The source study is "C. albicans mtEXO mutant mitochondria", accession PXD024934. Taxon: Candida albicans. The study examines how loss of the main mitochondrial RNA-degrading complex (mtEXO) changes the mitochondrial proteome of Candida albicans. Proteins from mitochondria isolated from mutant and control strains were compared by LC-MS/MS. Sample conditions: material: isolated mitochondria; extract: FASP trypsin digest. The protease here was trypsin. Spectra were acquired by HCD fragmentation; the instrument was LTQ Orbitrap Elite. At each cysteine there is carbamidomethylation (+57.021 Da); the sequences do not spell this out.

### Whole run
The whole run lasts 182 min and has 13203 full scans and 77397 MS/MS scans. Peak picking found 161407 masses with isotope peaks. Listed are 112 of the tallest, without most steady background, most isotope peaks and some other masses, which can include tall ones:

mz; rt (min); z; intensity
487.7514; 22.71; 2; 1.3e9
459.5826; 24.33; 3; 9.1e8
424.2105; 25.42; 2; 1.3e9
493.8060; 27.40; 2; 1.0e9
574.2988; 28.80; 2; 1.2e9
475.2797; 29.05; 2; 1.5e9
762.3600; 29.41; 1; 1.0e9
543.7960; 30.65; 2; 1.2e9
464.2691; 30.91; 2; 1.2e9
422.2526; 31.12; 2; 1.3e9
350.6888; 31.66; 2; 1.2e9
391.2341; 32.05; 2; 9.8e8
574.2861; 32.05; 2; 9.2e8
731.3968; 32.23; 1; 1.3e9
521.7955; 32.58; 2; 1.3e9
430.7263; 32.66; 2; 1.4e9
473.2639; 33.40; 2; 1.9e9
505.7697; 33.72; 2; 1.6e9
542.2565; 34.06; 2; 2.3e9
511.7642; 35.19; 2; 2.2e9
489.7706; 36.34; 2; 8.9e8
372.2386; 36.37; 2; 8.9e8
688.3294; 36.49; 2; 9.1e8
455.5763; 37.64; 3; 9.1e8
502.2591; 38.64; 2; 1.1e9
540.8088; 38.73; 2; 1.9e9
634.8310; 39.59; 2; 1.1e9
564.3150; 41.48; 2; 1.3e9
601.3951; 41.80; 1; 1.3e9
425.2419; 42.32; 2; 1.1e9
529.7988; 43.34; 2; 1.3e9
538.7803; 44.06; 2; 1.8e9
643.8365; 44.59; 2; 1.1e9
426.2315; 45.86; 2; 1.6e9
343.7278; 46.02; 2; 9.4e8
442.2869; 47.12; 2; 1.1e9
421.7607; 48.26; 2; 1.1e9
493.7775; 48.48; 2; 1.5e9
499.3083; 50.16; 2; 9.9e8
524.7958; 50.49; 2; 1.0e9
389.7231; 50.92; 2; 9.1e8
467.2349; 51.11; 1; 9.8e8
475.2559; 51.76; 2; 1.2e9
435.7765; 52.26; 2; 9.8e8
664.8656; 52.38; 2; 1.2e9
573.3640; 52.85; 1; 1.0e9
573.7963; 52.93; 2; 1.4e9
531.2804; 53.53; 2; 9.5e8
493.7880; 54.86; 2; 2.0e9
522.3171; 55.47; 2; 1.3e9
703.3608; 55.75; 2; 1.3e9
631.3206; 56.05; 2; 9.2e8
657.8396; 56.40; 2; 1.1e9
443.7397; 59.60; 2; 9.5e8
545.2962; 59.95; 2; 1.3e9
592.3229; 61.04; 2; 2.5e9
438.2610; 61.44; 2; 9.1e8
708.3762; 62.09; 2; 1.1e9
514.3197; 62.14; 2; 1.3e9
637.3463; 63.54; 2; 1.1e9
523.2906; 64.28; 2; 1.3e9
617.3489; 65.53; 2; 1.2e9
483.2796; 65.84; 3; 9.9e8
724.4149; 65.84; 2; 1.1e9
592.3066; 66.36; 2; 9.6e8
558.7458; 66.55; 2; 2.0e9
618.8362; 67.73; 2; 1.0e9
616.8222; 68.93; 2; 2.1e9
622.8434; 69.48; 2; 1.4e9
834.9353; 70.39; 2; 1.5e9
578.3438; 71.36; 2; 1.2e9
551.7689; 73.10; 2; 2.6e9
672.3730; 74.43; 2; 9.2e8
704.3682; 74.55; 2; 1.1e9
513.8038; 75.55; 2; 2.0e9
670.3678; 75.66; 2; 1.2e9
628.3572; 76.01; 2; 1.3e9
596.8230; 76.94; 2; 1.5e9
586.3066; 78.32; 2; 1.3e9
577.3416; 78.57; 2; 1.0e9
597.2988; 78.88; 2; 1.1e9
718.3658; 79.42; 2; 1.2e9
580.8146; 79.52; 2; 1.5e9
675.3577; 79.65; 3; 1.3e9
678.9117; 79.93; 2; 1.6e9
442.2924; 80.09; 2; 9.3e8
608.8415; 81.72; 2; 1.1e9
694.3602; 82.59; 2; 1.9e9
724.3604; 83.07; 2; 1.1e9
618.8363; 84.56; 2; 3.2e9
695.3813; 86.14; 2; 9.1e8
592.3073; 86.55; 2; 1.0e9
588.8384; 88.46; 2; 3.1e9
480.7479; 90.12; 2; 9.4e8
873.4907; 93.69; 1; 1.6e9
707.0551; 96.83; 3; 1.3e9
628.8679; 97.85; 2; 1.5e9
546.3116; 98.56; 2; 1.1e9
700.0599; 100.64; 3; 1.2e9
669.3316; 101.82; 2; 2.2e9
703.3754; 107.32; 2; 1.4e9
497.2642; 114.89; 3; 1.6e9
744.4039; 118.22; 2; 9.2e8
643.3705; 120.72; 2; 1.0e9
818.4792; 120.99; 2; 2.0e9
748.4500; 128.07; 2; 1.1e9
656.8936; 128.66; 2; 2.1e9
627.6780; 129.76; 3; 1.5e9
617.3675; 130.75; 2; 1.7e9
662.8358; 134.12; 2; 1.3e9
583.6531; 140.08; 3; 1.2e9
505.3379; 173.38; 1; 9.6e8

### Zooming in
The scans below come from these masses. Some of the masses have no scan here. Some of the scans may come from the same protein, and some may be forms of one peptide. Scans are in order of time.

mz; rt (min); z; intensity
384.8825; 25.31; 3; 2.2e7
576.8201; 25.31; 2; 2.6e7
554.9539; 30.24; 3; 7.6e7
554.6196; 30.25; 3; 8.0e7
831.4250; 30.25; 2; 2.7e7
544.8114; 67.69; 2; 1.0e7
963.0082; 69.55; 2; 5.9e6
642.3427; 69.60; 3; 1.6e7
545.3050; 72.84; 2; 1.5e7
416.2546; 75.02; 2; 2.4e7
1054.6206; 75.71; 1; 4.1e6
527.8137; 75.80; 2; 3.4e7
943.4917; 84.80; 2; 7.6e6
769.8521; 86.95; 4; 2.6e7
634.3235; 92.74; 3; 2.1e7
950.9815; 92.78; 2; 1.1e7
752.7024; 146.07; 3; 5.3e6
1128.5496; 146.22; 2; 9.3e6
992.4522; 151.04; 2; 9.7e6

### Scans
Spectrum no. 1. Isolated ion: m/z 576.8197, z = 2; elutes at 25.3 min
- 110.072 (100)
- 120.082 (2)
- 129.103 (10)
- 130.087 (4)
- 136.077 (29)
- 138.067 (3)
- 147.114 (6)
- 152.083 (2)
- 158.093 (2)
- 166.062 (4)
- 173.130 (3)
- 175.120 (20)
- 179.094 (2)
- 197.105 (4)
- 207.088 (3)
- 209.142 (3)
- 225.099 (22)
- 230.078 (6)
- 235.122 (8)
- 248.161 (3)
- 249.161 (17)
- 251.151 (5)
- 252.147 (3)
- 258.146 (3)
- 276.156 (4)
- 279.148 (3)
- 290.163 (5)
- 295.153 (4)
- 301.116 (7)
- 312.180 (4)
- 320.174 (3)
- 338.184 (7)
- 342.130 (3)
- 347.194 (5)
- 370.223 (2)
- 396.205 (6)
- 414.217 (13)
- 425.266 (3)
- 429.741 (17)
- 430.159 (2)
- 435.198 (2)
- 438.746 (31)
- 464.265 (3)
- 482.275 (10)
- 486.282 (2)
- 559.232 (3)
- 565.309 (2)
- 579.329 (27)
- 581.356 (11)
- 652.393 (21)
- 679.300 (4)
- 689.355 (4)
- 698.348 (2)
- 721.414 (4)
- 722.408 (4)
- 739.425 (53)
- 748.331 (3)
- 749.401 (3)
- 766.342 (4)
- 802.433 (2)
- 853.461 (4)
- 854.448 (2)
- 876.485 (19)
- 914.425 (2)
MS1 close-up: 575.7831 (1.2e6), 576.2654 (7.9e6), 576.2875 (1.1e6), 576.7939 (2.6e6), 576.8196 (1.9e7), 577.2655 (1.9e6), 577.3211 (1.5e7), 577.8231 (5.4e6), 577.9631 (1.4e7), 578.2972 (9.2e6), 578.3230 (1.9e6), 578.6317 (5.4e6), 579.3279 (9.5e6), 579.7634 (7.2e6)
Assigned peaks: 175.120: y1+ +R, 312.180: y2+ +H, 425.266: y3+ +I, 581.356: y5+ +GV, 652.393: y6+ +A, 739.425: y7+ +S, 876.485: y8+ +H, 438.746: y8++, 414.217: b3+ +YIH, 158.093: y1-NH3+, 295.153: y2-NH3+, 721.414: y7-H2O+, 429.741: y8-H2O++, 486.282: y9-H2O++, 396.205: b3-H2O+, 249.161: a2+, 197.105: internal HS-CO, 207.088: internal HS-H2O, 225.099: internal HS, 251.151: internal IH, 320.174: internal IHS-H2O, 338.184: internal IHS, 110.072: immonium H, 136.077: immonium Y
Shortlist:
* YIHSAGVIHR [confident, 99%]
Source protein: Mitogen-activated protein kinase HOG1 (HOG1, Q92207)

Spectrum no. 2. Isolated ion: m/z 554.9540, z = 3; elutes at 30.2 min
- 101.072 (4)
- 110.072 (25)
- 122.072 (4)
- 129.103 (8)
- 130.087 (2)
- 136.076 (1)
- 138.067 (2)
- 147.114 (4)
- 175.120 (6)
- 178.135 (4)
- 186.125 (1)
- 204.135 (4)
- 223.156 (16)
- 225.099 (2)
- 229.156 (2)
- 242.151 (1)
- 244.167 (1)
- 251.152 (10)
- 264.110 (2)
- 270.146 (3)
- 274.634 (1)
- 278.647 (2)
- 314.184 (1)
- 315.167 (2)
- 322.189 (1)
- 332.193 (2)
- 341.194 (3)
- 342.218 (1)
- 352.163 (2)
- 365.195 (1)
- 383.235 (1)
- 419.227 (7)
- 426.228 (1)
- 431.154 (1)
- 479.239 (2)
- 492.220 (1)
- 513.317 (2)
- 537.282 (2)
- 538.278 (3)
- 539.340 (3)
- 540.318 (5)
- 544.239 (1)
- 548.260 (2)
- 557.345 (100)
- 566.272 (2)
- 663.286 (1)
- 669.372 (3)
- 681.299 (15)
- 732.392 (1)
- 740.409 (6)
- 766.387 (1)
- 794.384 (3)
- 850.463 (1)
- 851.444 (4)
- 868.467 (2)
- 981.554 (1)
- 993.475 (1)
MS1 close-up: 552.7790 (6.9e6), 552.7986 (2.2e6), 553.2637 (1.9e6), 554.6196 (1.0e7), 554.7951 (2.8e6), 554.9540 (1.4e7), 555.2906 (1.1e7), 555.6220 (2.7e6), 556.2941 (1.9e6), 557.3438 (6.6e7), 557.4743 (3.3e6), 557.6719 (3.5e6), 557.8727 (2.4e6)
Assigned peaks: 147.114: y1+ +K, 204.135: y2+ +G, 332.193: y3+ +Q, 419.227: y4+ +S, 278.647: y5++ +H, 669.372: y6+ +L, 740.409: y7+ +A, 868.467: y8+ +Q, 981.554: y9+ +I, 251.152: b2+ +HI, 365.195: b4+ +GG, 479.239: b5+ +N, 566.272: b6+ +S, 681.299: b7+ +D, 794.384: b8+ +I, 993.475: b10+ +QA, 129.103: y1-H2O+, 130.087: y1-NH3+, 186.125: y2-H2O+, 314.184: y3-H2O+, 315.167: y3-NH3+, 538.278: y5-H2O+, 850.463: y8-H2O+, 851.444: y8-NH3+, 426.228: y8-NH3++, 548.260: b6-H2O+, 274.634: b6-H2O++, 663.286: b7-H2O+, 223.156: a2+, 766.387: a8+, 225.099: internal HS, 242.151: internal IQ, 322.189: internal ALH, 101.072: immonium Q, 110.072: immonium H
Shortlist:
* HIGGNSDIQALHSQGK at M+1 [confident, 99%]
Source protein: Glutaredoxin domain-containing protein (CAALFM_C702080WA, Q5AH29)

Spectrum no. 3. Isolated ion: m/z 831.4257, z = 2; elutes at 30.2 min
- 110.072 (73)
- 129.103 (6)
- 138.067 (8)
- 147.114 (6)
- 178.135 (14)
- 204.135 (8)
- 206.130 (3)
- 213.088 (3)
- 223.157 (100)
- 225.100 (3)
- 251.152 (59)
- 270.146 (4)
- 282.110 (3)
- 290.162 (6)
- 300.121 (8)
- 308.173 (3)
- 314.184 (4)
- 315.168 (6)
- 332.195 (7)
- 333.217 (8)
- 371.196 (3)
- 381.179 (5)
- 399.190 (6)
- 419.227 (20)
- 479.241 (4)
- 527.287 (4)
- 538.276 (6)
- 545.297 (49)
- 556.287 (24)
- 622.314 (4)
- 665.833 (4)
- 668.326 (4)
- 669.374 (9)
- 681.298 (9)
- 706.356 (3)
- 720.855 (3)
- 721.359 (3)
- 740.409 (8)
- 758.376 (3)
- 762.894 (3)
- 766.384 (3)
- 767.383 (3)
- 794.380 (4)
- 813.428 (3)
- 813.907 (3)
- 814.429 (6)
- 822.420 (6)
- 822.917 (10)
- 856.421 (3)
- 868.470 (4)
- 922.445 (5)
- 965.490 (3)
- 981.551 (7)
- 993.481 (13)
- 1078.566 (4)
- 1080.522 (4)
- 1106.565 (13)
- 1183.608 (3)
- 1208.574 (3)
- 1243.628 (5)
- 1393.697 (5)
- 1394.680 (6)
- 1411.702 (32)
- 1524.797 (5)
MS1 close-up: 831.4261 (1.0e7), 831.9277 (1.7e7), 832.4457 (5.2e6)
Assigned peaks: 147.114: y1+ +K, 204.135: y2+ +G, 332.195: y3+ +Q, 419.227: y4+ +S, 556.287: y5+ +H, 669.374: y6+ +L, 740.409: y7+ +A, 868.470: y8+ +Q, 981.551: y9+ +I, 1183.608: y11+ +SD, 1411.702: y14+ +GGN, 706.356: y14++, 1524.797: y15+ +I, 762.894: y15++, 251.152: b2+ +HI, 308.173: b3+ +G, 479.241: b5+ +GN, 681.298: b7+ +SD, 794.380: b8+ +I, 922.445: b9+ +Q, 993.481: b10+ +A, 1106.565: b11+ +L, 1243.628: b12+ +H, 622.314: b12++, 665.833: b13++ +S, 758.376: b15++ +QG, 129.103: y1-H2O+, 314.184: y3-H2O+, 315.168: y3-NH3+, 538.276: y5-H2O+, 1078.566: y10-H2O+, 1393.697: y14-H2O+, 1394.680: y14-NH3+, 290.162: b3-H2O+, 720.855: b14-H2O++, 223.157: a2+, 766.384: a8+, 965.490: a10+, 822.420: precursor-H2O++, 822.917: precursor-NH3++, 225.100: internal HS, 110.072: immonium H, 721.359: b14-H2O++ isotope
Shortlist:
* HIGGNSDIQALHSQGK [confident, 99%]
Source protein: Glutaredoxin domain-containing protein (CAALFM_C702080WA, Q5AH29)

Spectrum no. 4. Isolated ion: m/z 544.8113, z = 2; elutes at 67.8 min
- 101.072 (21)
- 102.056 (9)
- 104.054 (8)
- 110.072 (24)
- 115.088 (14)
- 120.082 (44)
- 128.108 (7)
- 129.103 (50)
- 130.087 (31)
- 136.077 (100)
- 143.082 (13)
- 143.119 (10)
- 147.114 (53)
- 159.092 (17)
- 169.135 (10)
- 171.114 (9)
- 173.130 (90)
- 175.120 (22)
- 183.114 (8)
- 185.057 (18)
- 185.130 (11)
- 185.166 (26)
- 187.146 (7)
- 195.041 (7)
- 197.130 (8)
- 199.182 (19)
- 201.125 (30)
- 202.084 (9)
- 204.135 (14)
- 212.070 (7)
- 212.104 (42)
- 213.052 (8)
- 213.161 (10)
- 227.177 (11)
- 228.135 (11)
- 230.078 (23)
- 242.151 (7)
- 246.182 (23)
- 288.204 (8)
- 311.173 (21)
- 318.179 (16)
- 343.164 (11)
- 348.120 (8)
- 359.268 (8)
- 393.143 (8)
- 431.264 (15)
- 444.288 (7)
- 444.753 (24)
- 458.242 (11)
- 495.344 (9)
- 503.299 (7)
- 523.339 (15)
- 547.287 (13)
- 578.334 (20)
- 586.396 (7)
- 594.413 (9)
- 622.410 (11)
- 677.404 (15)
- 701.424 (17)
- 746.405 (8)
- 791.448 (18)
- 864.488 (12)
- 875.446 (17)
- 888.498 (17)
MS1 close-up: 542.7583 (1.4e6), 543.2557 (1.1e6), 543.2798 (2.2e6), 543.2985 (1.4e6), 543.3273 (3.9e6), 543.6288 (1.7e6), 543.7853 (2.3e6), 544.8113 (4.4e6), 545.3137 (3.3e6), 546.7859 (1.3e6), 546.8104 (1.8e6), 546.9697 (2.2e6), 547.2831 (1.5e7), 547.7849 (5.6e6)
Assigned peaks: 147.114: y1+ +K, 204.135: y2+ +G, 318.179: y3+ +N, 431.264: y4+ +I, 578.334: y5+ +F, 677.404: y6+ +V, 791.448: y7+ +N, 888.498: y8+ +P, 444.753: y8++, 201.125: b2+ +TV, 129.103: y1-H2O+, 130.087: y1-NH3+, 183.114: b2-H2O+, 173.130: a2+, 311.173: internal VPN, 458.242: internal PNVF, 120.082: immonium F
Shortlist:
* TVPNVFINGK [confident, 99%]
Source protein: Glutaredoxin domain-containing protein (CAALFM_C702080WA, Q5AH29)

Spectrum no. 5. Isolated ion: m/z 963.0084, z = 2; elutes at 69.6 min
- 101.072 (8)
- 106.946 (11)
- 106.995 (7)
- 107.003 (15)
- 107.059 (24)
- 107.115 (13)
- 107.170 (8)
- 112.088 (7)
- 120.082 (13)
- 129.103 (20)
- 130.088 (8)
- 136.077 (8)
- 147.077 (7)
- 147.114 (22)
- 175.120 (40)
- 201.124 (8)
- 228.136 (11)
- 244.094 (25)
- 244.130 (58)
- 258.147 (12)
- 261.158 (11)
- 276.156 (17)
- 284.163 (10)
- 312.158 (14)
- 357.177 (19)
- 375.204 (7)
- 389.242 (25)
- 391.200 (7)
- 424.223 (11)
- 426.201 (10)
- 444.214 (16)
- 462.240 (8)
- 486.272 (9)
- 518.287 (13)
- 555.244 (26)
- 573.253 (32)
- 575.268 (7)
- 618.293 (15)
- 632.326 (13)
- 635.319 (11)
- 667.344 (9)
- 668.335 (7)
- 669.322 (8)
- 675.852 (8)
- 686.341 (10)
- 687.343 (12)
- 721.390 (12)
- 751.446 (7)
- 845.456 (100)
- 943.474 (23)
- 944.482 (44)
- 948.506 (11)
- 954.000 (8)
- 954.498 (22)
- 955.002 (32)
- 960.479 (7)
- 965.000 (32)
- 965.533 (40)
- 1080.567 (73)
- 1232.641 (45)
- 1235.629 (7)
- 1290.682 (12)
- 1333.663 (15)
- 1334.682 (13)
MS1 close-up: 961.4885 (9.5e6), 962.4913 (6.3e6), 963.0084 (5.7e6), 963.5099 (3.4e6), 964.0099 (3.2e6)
Assigned peaks: 175.120: y1+ +R, 391.200: y3+ +SE, 635.319: y5+ +PF, 845.456: y7+ +PI, 960.479: y8+ +D, 675.852: y11++ +PHR, 375.204: b3+ +FVQ, 462.240: b4+ +S, 965.533: b8+, 1080.567: b9+ +D, 1290.682: b11+ +PI, 618.293: y5-NH3+, 1235.629: y10-H2O+, 1333.663: y11-NH3+, 667.344: y11-NH3++, 948.506: b8-NH3+, 954.000: precursor-H2O++, 954.498: precursor-NH3++, 101.072: immonium Q, 112.088: immonium R-NH3, 120.082: immonium F, 955.002: precursor-NH3++ isotope
Shortlist:
* FVQSLPHRDPIPFSER [confident, 99%]
Source protein: Mitogen-activated protein kinase HOG1 (HOG1, Q92207)

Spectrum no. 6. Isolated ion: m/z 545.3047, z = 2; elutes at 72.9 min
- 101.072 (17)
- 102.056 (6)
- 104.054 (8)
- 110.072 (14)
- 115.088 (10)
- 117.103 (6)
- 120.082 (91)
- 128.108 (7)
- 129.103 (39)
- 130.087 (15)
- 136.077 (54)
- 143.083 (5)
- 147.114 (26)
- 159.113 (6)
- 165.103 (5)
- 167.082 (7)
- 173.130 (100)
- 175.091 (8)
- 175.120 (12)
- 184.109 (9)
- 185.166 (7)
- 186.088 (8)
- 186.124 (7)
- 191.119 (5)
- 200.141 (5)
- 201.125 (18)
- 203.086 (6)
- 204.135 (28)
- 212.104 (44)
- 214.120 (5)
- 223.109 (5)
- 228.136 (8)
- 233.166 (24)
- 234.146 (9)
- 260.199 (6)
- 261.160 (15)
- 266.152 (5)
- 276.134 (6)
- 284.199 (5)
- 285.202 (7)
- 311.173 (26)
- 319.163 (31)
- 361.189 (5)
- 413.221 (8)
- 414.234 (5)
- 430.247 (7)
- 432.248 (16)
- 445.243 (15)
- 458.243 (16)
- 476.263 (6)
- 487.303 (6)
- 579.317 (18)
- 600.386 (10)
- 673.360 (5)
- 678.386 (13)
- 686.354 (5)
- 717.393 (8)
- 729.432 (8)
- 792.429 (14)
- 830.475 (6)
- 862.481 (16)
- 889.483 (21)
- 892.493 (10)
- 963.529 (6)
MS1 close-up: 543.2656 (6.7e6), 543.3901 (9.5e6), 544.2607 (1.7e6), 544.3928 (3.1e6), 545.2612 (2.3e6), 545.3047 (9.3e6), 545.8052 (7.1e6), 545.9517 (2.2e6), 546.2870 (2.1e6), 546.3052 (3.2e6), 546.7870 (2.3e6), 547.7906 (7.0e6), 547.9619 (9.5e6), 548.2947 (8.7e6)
Against scan 4, the neutral mass is about 0.99 Da heavier. Shared peaks include scan 4's b2+, y1+ and y2+. Moved by the same mass: scan 4's y3+ to 319.163, y4+ to 432.248, y5+ to 579.317, y6+ to 678.386, y7+ to 792.429.
Assigned peaks: 147.114: y1+ +K, 204.135: y2+ +G, 319.163: y3+ +N[+0.9840], 432.248: y4+ +I, 579.317: y5+ +F, 678.386: y6+ +V, 792.429: y7+ +N, 889.483: y8+ +P, 445.243: y8++, 201.125: b2+ +TV, 129.103: y1-H2O+, 130.087: y1-NH3+, 186.124: y2-H2O+, 414.234: y4-H2O+, 173.130: a2+, 184.109: internal PN-CO, 212.104: internal PN, 214.120: internal NV, 233.166: internal FI-CO, 261.160: internal FI, 311.173: internal VPN, 361.189: internal NVF, 458.243: internal PNVF, 686.354: internal PNVFIN[+0.9840], 120.082: immonium F
Shortlist:
* TVPNVFIN[+0.9840]GK [confident, 99%]
Source protein: Glutaredoxin domain-containing protein (CAALFM_C702080WA, Q5AH29)

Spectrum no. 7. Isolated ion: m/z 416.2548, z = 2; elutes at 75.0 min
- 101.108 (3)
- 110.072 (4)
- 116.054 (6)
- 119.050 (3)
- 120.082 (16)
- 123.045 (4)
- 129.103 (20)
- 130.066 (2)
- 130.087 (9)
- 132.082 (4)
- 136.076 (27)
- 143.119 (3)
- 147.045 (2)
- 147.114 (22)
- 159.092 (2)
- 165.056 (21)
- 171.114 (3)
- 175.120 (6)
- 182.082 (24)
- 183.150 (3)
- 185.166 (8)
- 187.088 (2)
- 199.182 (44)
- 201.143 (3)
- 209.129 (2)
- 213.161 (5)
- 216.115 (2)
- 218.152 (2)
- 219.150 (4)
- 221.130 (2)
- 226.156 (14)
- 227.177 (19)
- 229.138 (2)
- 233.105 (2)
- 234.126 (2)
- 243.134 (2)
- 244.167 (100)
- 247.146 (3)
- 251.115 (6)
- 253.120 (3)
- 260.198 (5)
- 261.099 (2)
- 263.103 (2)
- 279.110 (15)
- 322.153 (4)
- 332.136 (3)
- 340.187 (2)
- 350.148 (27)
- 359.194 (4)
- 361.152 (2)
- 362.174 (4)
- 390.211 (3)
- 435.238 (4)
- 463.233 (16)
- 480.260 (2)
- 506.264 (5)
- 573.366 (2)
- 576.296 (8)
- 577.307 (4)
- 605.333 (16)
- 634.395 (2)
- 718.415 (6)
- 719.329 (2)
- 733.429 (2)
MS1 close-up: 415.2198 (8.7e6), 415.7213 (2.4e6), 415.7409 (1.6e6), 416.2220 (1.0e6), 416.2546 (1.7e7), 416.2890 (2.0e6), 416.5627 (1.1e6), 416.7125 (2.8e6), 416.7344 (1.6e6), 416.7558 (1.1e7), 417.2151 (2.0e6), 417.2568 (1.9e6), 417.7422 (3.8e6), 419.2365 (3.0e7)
Assigned peaks: 147.114: y1+ +K, 244.167: y2+ +P, 359.194: y3+ +D, 506.264: y4+ +F, 605.333: y5+ +V, 718.415: y6+ +L, 227.177: b2+ +LL, 129.103: y1-H2O+, 130.087: y1-NH3+, 226.156: y2-H2O+, 199.182: a2+, 185.166: internal LV-CO, 213.161: internal LV, 219.150: internal VF-CO, 247.146: internal VF, 263.103: internal FD, 362.174: internal VFD, 101.108: immonium K, 120.082: immonium F
Shortlist:
* LLVFDPK [confident, 99%]
Source protein: Mitogen-activated protein kinase HOG1 (HOG1, Q92207)

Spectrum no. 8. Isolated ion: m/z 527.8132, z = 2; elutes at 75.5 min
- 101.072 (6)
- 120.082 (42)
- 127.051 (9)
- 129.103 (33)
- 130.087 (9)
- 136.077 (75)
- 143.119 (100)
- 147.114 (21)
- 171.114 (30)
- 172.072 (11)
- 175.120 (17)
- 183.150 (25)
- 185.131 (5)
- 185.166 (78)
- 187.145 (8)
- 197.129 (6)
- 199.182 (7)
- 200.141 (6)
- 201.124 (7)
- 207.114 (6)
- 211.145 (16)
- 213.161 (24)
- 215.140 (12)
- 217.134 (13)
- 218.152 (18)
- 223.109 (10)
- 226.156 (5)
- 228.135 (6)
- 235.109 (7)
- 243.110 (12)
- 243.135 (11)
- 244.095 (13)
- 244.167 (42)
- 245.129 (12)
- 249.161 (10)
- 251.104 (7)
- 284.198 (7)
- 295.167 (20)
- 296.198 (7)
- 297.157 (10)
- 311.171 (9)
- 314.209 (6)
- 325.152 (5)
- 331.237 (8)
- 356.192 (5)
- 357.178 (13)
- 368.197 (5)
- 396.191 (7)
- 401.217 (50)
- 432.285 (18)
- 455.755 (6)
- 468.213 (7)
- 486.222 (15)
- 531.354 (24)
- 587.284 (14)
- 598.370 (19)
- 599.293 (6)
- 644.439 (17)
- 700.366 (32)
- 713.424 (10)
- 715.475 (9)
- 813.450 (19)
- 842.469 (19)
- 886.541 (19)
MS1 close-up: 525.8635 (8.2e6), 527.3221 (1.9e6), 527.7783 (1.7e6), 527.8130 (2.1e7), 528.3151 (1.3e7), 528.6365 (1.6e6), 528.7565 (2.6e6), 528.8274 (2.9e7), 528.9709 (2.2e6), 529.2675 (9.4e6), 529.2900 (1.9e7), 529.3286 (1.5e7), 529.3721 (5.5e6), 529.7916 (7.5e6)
Assigned peaks: 147.114: y1+ +K, 244.167: y2+ +P, 713.424: y6+, 842.469: y7+ +E, 213.161: b2+ +VI, 129.103: y1-H2O+, 130.087: y1-NH3+, 226.156: y2-H2O+, 185.166: a2+, 314.209: a3+, 101.072: immonium Q
Shortlist:
* VIELDQIPK [confident, 99%]
Source protein: Glutaredoxin domain-containing protein (CAALFM_C702080WA, Q5AH29)

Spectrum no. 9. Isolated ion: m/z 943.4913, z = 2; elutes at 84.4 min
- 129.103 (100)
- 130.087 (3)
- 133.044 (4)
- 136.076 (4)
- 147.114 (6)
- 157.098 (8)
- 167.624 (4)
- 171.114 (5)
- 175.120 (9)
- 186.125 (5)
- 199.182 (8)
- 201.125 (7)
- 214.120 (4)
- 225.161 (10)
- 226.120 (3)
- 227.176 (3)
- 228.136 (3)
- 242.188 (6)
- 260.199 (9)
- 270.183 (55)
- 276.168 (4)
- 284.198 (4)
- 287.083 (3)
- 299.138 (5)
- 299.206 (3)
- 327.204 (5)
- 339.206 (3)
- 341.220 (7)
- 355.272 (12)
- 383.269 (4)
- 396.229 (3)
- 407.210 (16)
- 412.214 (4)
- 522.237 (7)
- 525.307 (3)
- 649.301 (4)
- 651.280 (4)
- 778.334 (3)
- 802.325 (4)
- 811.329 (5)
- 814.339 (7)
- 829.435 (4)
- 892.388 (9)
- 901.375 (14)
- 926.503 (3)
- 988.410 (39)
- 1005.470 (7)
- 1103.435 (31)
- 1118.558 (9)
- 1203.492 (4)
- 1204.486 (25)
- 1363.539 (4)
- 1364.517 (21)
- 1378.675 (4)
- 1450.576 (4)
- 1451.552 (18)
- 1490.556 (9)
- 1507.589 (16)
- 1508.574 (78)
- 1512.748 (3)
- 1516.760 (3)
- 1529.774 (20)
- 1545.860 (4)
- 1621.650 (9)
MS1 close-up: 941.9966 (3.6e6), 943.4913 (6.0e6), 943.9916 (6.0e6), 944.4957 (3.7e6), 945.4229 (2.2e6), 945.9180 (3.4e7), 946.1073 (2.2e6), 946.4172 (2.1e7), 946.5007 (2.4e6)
Assigned peaks: 147.114: y1+ +K, 260.199: y2+ +L, 649.301: y5+ +NCD, 892.388: y7+ +NE, 1005.470: y8+ +I, 1118.558: y9+ +L, 1529.774: y13+, 829.435: y14++ +K, 129.103: y1-H2O+, 130.087: y1-NH3+, 242.188: y2-H2O+, 1512.748: y13-NH3+, 339.206: b3-H2O+, 201.125: a2+, 133.044: immonium C(cam)
Shortlist:
* DLKPSNILINENCDLK [probable, 90%]
Source protein: Mitogen-activated protein kinase HOG1 (HOG1, Q92207)

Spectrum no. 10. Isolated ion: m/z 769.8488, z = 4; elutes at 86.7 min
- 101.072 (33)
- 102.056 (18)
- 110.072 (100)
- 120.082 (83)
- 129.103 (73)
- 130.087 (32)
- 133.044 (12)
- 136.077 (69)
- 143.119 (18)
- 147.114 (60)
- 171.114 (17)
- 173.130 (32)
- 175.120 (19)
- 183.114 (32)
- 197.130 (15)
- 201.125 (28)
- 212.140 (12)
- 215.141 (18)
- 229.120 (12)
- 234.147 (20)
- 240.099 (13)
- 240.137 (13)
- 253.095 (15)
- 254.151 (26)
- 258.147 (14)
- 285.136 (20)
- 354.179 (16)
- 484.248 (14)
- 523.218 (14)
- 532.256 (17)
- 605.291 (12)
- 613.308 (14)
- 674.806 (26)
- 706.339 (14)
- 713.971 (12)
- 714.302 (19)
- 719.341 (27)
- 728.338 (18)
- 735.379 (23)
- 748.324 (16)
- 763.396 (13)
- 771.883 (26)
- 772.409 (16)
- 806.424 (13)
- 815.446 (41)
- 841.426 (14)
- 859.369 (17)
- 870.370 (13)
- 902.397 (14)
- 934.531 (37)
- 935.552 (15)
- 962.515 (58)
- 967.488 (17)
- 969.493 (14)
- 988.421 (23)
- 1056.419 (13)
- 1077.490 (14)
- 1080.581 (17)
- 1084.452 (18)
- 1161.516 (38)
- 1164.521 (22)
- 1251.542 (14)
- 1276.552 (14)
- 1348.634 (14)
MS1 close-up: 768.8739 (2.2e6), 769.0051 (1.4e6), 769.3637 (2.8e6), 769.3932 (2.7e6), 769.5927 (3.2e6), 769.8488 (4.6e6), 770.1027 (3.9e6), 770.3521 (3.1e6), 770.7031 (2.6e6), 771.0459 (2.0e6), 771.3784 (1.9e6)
Assigned peaks: 147.114: y1+ +K, 234.147: y2+ +S, 523.218: y4+ +CE, 719.341: y6+ +PV, 1161.516: y10+, 1276.552: y11+ +D, 1084.452: y18++, 859.369: y22+++, 902.397: y23+++ +E, 201.125: b2+ +IS, 129.103: y1-H2O+, 130.087: y1-NH3+, 1251.542: y21-NH3++, 183.114: b2-H2O+, 254.151: b3-H2O+, 173.130: a2+, 240.137: internal SAV-H2O, 258.147: internal SAV, 102.056: immonium E, 110.072: immonium H, 133.044: immonium C(cam), 136.077: immonium Y
Shortlist:
* ISAVEGLTHPYMEAYHDPTDEPVCESK at M+1 [probable, 90%]
Source protein: Mitogen-activated protein kinase HOG1 (HOG1, Q92207)

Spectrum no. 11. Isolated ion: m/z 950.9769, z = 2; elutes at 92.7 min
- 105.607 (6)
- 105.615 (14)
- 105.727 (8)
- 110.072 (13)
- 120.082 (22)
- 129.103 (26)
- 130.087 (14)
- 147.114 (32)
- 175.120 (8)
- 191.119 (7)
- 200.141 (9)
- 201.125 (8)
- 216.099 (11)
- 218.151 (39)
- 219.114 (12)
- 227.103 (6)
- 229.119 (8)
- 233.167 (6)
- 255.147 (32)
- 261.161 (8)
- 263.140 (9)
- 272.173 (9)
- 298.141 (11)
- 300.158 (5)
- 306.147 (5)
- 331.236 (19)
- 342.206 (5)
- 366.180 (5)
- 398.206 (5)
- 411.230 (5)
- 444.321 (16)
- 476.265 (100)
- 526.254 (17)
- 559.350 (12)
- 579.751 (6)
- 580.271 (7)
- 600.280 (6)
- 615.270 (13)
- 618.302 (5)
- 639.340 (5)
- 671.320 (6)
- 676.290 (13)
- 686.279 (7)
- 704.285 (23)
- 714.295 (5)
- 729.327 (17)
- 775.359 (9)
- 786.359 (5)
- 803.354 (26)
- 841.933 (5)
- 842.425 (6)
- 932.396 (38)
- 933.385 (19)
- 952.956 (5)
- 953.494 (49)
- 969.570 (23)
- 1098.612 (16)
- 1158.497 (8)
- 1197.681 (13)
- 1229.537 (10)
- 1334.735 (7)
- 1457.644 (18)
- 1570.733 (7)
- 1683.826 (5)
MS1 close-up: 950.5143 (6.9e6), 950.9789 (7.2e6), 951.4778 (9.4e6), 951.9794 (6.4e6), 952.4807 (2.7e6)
Assigned peaks: 147.114: y1+ +K, 218.151: y2+ +A, 331.236: y3+ +L, 444.321: y4+ +L, 559.350: y5+ +D, 969.570: y9+, 1098.612: y10+ +E, 1197.681: y11+ +V, 1334.735: y12+ +H, 841.933: y15++ +SCT, 219.114: b2+ +FA, 306.147: b3+ +S, 704.285: b6+ +CTH, 803.354: b7+ +V, 932.396: b8+ +E, 1158.497: b10+ +PE, 579.751: b10++, 1229.537: b11+ +A, 615.270: b11++, 1457.644: b13+ +ID, 729.327: b13++, 1570.733: b14+ +L, 1683.826: b15+ +L, 129.103: y1-H2O+, 130.087: y1-NH3+, 200.141: y2-H2O+, 201.125: y2-NH3+, 686.279: b6-H2O+, 191.119: a2+, 676.290: a6+, 775.359: a7+, 227.103: internal EP, 229.119: internal VE, 298.141: internal PEA, 300.158: internal AID, 342.206: internal IDL, 366.180: internal HVE, 411.230: internal PEAI, 526.254: internal PEAID, 639.340: internal PEAIDL, 110.072: immonium H, 120.082: immonium F
Shortlist:
* FASCTHVEPEAIDLLAK [probable, 90%]
Source protein: Mitogen-activated protein kinase HOG1 (HOG1, Q92207)

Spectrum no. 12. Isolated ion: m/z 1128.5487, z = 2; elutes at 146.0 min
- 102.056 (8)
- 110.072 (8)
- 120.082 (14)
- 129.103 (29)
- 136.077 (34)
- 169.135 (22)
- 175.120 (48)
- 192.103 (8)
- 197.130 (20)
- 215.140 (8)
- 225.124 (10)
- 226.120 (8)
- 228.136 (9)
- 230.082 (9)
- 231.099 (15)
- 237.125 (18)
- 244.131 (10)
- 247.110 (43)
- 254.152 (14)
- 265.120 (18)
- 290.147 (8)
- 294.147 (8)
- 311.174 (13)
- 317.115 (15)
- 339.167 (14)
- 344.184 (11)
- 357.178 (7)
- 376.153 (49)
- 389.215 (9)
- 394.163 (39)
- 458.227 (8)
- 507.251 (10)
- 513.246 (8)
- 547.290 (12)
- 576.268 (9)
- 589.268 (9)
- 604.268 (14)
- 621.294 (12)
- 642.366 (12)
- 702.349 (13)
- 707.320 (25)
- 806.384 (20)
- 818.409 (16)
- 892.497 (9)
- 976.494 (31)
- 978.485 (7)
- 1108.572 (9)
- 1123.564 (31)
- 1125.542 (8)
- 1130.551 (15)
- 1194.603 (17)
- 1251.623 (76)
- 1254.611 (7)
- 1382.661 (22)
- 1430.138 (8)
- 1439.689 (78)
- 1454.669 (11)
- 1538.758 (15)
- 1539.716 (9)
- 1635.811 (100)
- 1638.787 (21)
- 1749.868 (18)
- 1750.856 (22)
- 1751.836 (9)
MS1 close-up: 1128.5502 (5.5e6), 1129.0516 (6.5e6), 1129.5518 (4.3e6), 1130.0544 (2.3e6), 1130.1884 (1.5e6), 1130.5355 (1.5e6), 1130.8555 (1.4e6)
Assigned peaks: 175.120: y1+ +R, 290.147: y2+ +D, 389.215: y3+ +V, 547.290: y5+ +SA, 707.320: y6+ +C, 806.384: y7+ +V, 976.494: y9+ +GL, 1123.564: y10+ +F, 1194.603: y11+ +A, 1251.623: y12+ +G, 1382.661: y13+ +M, 1439.689: y14+ +G, 1538.758: y15+ +V, 1635.811: y16+ +P, 818.409: y16++, 1749.868: y17+ +N, 265.120: b2+ +YT, 394.163: b3+ +E, 507.251: b4+ +L, 621.294: b5+ +N, 247.110: b2-H2O+, 376.153: b3-H2O+, 604.268: b5-NH3+, 237.125: a2+, 169.135: internal PV-CO, 197.130: internal PV, 228.136: internal LN, 231.099: internal TE, 254.152: internal PVG, 311.174: internal NPV, 339.167: internal ELN-H2O, 344.184: internal TEL, 357.178: internal ELN, 458.227: internal TELN, 102.056: immonium E, 120.082: immonium F, 136.077: immonium Y
Shortlist:
* YTELNPVGMGAFGLVCSAVDR [confident, 99%]
Source protein: Mitogen-activated protein kinase HOG1 (HOG1, Q92207)

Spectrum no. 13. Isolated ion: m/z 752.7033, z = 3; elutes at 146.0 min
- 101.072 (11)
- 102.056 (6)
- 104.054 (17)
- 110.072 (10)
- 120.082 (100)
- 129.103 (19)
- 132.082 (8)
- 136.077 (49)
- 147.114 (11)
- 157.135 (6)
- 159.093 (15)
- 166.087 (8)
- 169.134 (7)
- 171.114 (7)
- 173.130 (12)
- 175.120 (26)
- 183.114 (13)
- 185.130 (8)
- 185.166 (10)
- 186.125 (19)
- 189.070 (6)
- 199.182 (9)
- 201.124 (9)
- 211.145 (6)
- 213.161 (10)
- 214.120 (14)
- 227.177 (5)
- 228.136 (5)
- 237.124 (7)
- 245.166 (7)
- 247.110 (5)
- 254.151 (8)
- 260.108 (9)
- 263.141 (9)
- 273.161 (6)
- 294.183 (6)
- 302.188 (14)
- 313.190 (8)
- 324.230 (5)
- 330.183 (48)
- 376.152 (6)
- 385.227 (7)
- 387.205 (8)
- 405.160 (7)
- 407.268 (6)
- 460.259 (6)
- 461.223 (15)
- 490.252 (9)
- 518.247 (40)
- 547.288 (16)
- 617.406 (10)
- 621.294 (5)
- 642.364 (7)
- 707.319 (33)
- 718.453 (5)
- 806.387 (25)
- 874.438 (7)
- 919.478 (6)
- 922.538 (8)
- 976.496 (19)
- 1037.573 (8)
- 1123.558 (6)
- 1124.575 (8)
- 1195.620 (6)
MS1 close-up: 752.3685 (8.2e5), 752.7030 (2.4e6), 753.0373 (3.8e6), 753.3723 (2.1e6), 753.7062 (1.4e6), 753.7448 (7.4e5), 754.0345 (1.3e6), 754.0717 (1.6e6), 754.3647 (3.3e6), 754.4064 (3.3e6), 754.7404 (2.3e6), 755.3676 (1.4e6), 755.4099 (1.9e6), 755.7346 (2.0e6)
Same neutral mass as scan 12, at another charge and at about the same time. Shared peaks include scan 12's b5+, y1+, y5+, y6+, y7+, y9+ and y10+.
Assigned peaks: 175.120: y1+ +R, 460.259: y4+ +AVD, 547.288: y5+ +S, 707.319: y6+ +C, 806.387: y7+ +V, 919.478: y8+ +L, 976.496: y9+ +G, 1123.558: y10+ +F, 621.294: b5+, 874.438: b8+ +PVG, 247.110: b2-H2O+, 376.152: b3-H2O+, 237.124: a2+, 171.114: internal GL, 185.166: internal LV-CO, 189.070: internal GM, 213.161: internal LV, 228.136: internal LN, 254.151: internal PVG, 260.108: internal VC, 102.056: immonium E, 104.054: immonium M, 120.082: immonium F, 136.077: immonium Y
Shortlist:
* YTELNPVGMGAFGLVCSAVDR [confident, 99%]
Source protein: Mitogen-activated protein kinase HOG1 (HOG1, Q92207)

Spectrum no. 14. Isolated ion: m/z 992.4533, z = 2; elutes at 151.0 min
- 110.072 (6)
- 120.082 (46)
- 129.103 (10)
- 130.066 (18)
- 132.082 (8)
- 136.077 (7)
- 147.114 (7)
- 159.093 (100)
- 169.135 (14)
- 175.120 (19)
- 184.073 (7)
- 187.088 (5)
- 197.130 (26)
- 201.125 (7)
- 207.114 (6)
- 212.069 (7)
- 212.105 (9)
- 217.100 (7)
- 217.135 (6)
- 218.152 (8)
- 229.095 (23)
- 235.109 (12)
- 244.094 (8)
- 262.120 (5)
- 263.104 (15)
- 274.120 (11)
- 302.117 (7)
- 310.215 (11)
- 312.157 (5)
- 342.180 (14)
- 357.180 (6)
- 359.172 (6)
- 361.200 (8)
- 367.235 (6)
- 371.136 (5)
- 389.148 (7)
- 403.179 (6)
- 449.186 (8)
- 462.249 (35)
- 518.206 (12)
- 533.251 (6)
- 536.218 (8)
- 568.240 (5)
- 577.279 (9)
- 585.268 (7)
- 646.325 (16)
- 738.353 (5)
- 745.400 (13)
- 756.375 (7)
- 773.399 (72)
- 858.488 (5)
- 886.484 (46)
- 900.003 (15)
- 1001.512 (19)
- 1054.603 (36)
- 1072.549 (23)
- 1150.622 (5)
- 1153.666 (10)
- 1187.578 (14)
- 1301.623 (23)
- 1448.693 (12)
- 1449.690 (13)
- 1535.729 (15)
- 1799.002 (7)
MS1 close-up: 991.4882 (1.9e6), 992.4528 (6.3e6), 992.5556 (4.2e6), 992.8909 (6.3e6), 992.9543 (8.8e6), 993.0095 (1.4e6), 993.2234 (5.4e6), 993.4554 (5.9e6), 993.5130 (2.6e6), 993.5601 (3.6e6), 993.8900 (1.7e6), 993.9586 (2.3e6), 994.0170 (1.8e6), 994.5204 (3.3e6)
Assigned peaks: 175.120: y1+ +R, 361.200: y2+ +W, 462.249: y3+ +T, 577.279: y4+ +D, 773.399: y6+ +PV, 886.484: y7+ +L, 1001.512: y8+ +D, 1072.549: y9+ +A, 1187.578: y10+ +D, 1301.623: y11+ +N, 1448.693: y12+ +F, 1535.729: y13+ +S, 263.104: b2+ +FD, 449.186: b3+ +W, 536.218: b4+ +S, 756.375: y6-NH3+, 518.206: b4-H2O+, 235.109: a2+, 169.135: internal PV-CO, 197.130: internal PV, 262.120: internal FN, 274.120: internal WS, 302.117: internal DW, 310.215: internal LPV, 312.157: internal PVD, 371.136: internal DWS-H2O, 389.148: internal DWS, 120.082: immonium F, 159.093: immonium W, 1449.690: y12+ isotope
Shortlist:
* FDWSFNDADLPVDTWR [confident, 99%]
Source protein: Mitogen-activated protein kinase HOG1 (HOG1, Q92207)

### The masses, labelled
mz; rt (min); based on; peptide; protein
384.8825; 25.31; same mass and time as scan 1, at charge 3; YIHSAGVIHR; HOG1
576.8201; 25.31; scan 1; YIHSAGVIHR; HOG1
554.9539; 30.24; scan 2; HIGGNSDIQALHSQGK at M+1; Glutaredoxin domain-containing protein (Q5AH29)
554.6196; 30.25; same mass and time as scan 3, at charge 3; HIGGNSDIQALHSQGK; Glutaredoxin domain-containing protein (Q5AH29)
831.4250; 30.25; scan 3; HIGGNSDIQALHSQGK; Glutaredoxin domain-containing protein (Q5AH29)
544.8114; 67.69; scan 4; TVPNVFINGK; Glutaredoxin domain-containing protein (Q5AH29)
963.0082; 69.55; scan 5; FVQSLPHRDPIPFSER; HOG1
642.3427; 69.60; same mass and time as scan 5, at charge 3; FVQSLPHRDPIPFSER; HOG1
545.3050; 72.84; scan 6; TVPNVFIN[+0.9840]GK; Glutaredoxin domain-containing protein (Q5AH29)
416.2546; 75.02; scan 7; LLVFDPK; HOG1
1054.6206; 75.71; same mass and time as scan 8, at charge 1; VIELDQIPK; Glutaredoxin domain-containing protein (Q5AH29)
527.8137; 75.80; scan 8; VIELDQIPK; Glutaredoxin domain-containing protein (Q5AH29)
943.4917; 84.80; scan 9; DLKPSNILINENCDLK; HOG1
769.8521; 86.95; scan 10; ISAVEGLTHPYMEAYHDPTDEPVCESK at M+1; HOG1
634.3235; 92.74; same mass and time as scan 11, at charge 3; FASCTHVEPEAIDLLAK; HOG1
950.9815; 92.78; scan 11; FASCTHVEPEAIDLLAK; HOG1
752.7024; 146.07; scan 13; YTELNPVGMGAFGLVCSAVDR; HOG1
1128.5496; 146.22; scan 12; YTELNPVGMGAFGLVCSAVDR; HOG1
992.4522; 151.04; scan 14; FDWSFNDADLPVDTWR; HOG1

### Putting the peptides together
- Scans 1, 5, 7, 9, 10, 11, 12, 13 and 14: 8 peptides of Mitogen-activated protein kinase HOG1 (HOG1, Q92207). These scans cover residues 23-43, 134-159, 252-291 and 294-336 of its 377 residues.
- Scans 2, 3, 4, 6 and 8: 3 peptides of Glutaredoxin domain-containing protein (CAALFM_C702080WA, Q5AH29). These scans cover residues 101-109 and 125-150 of its 156 residues.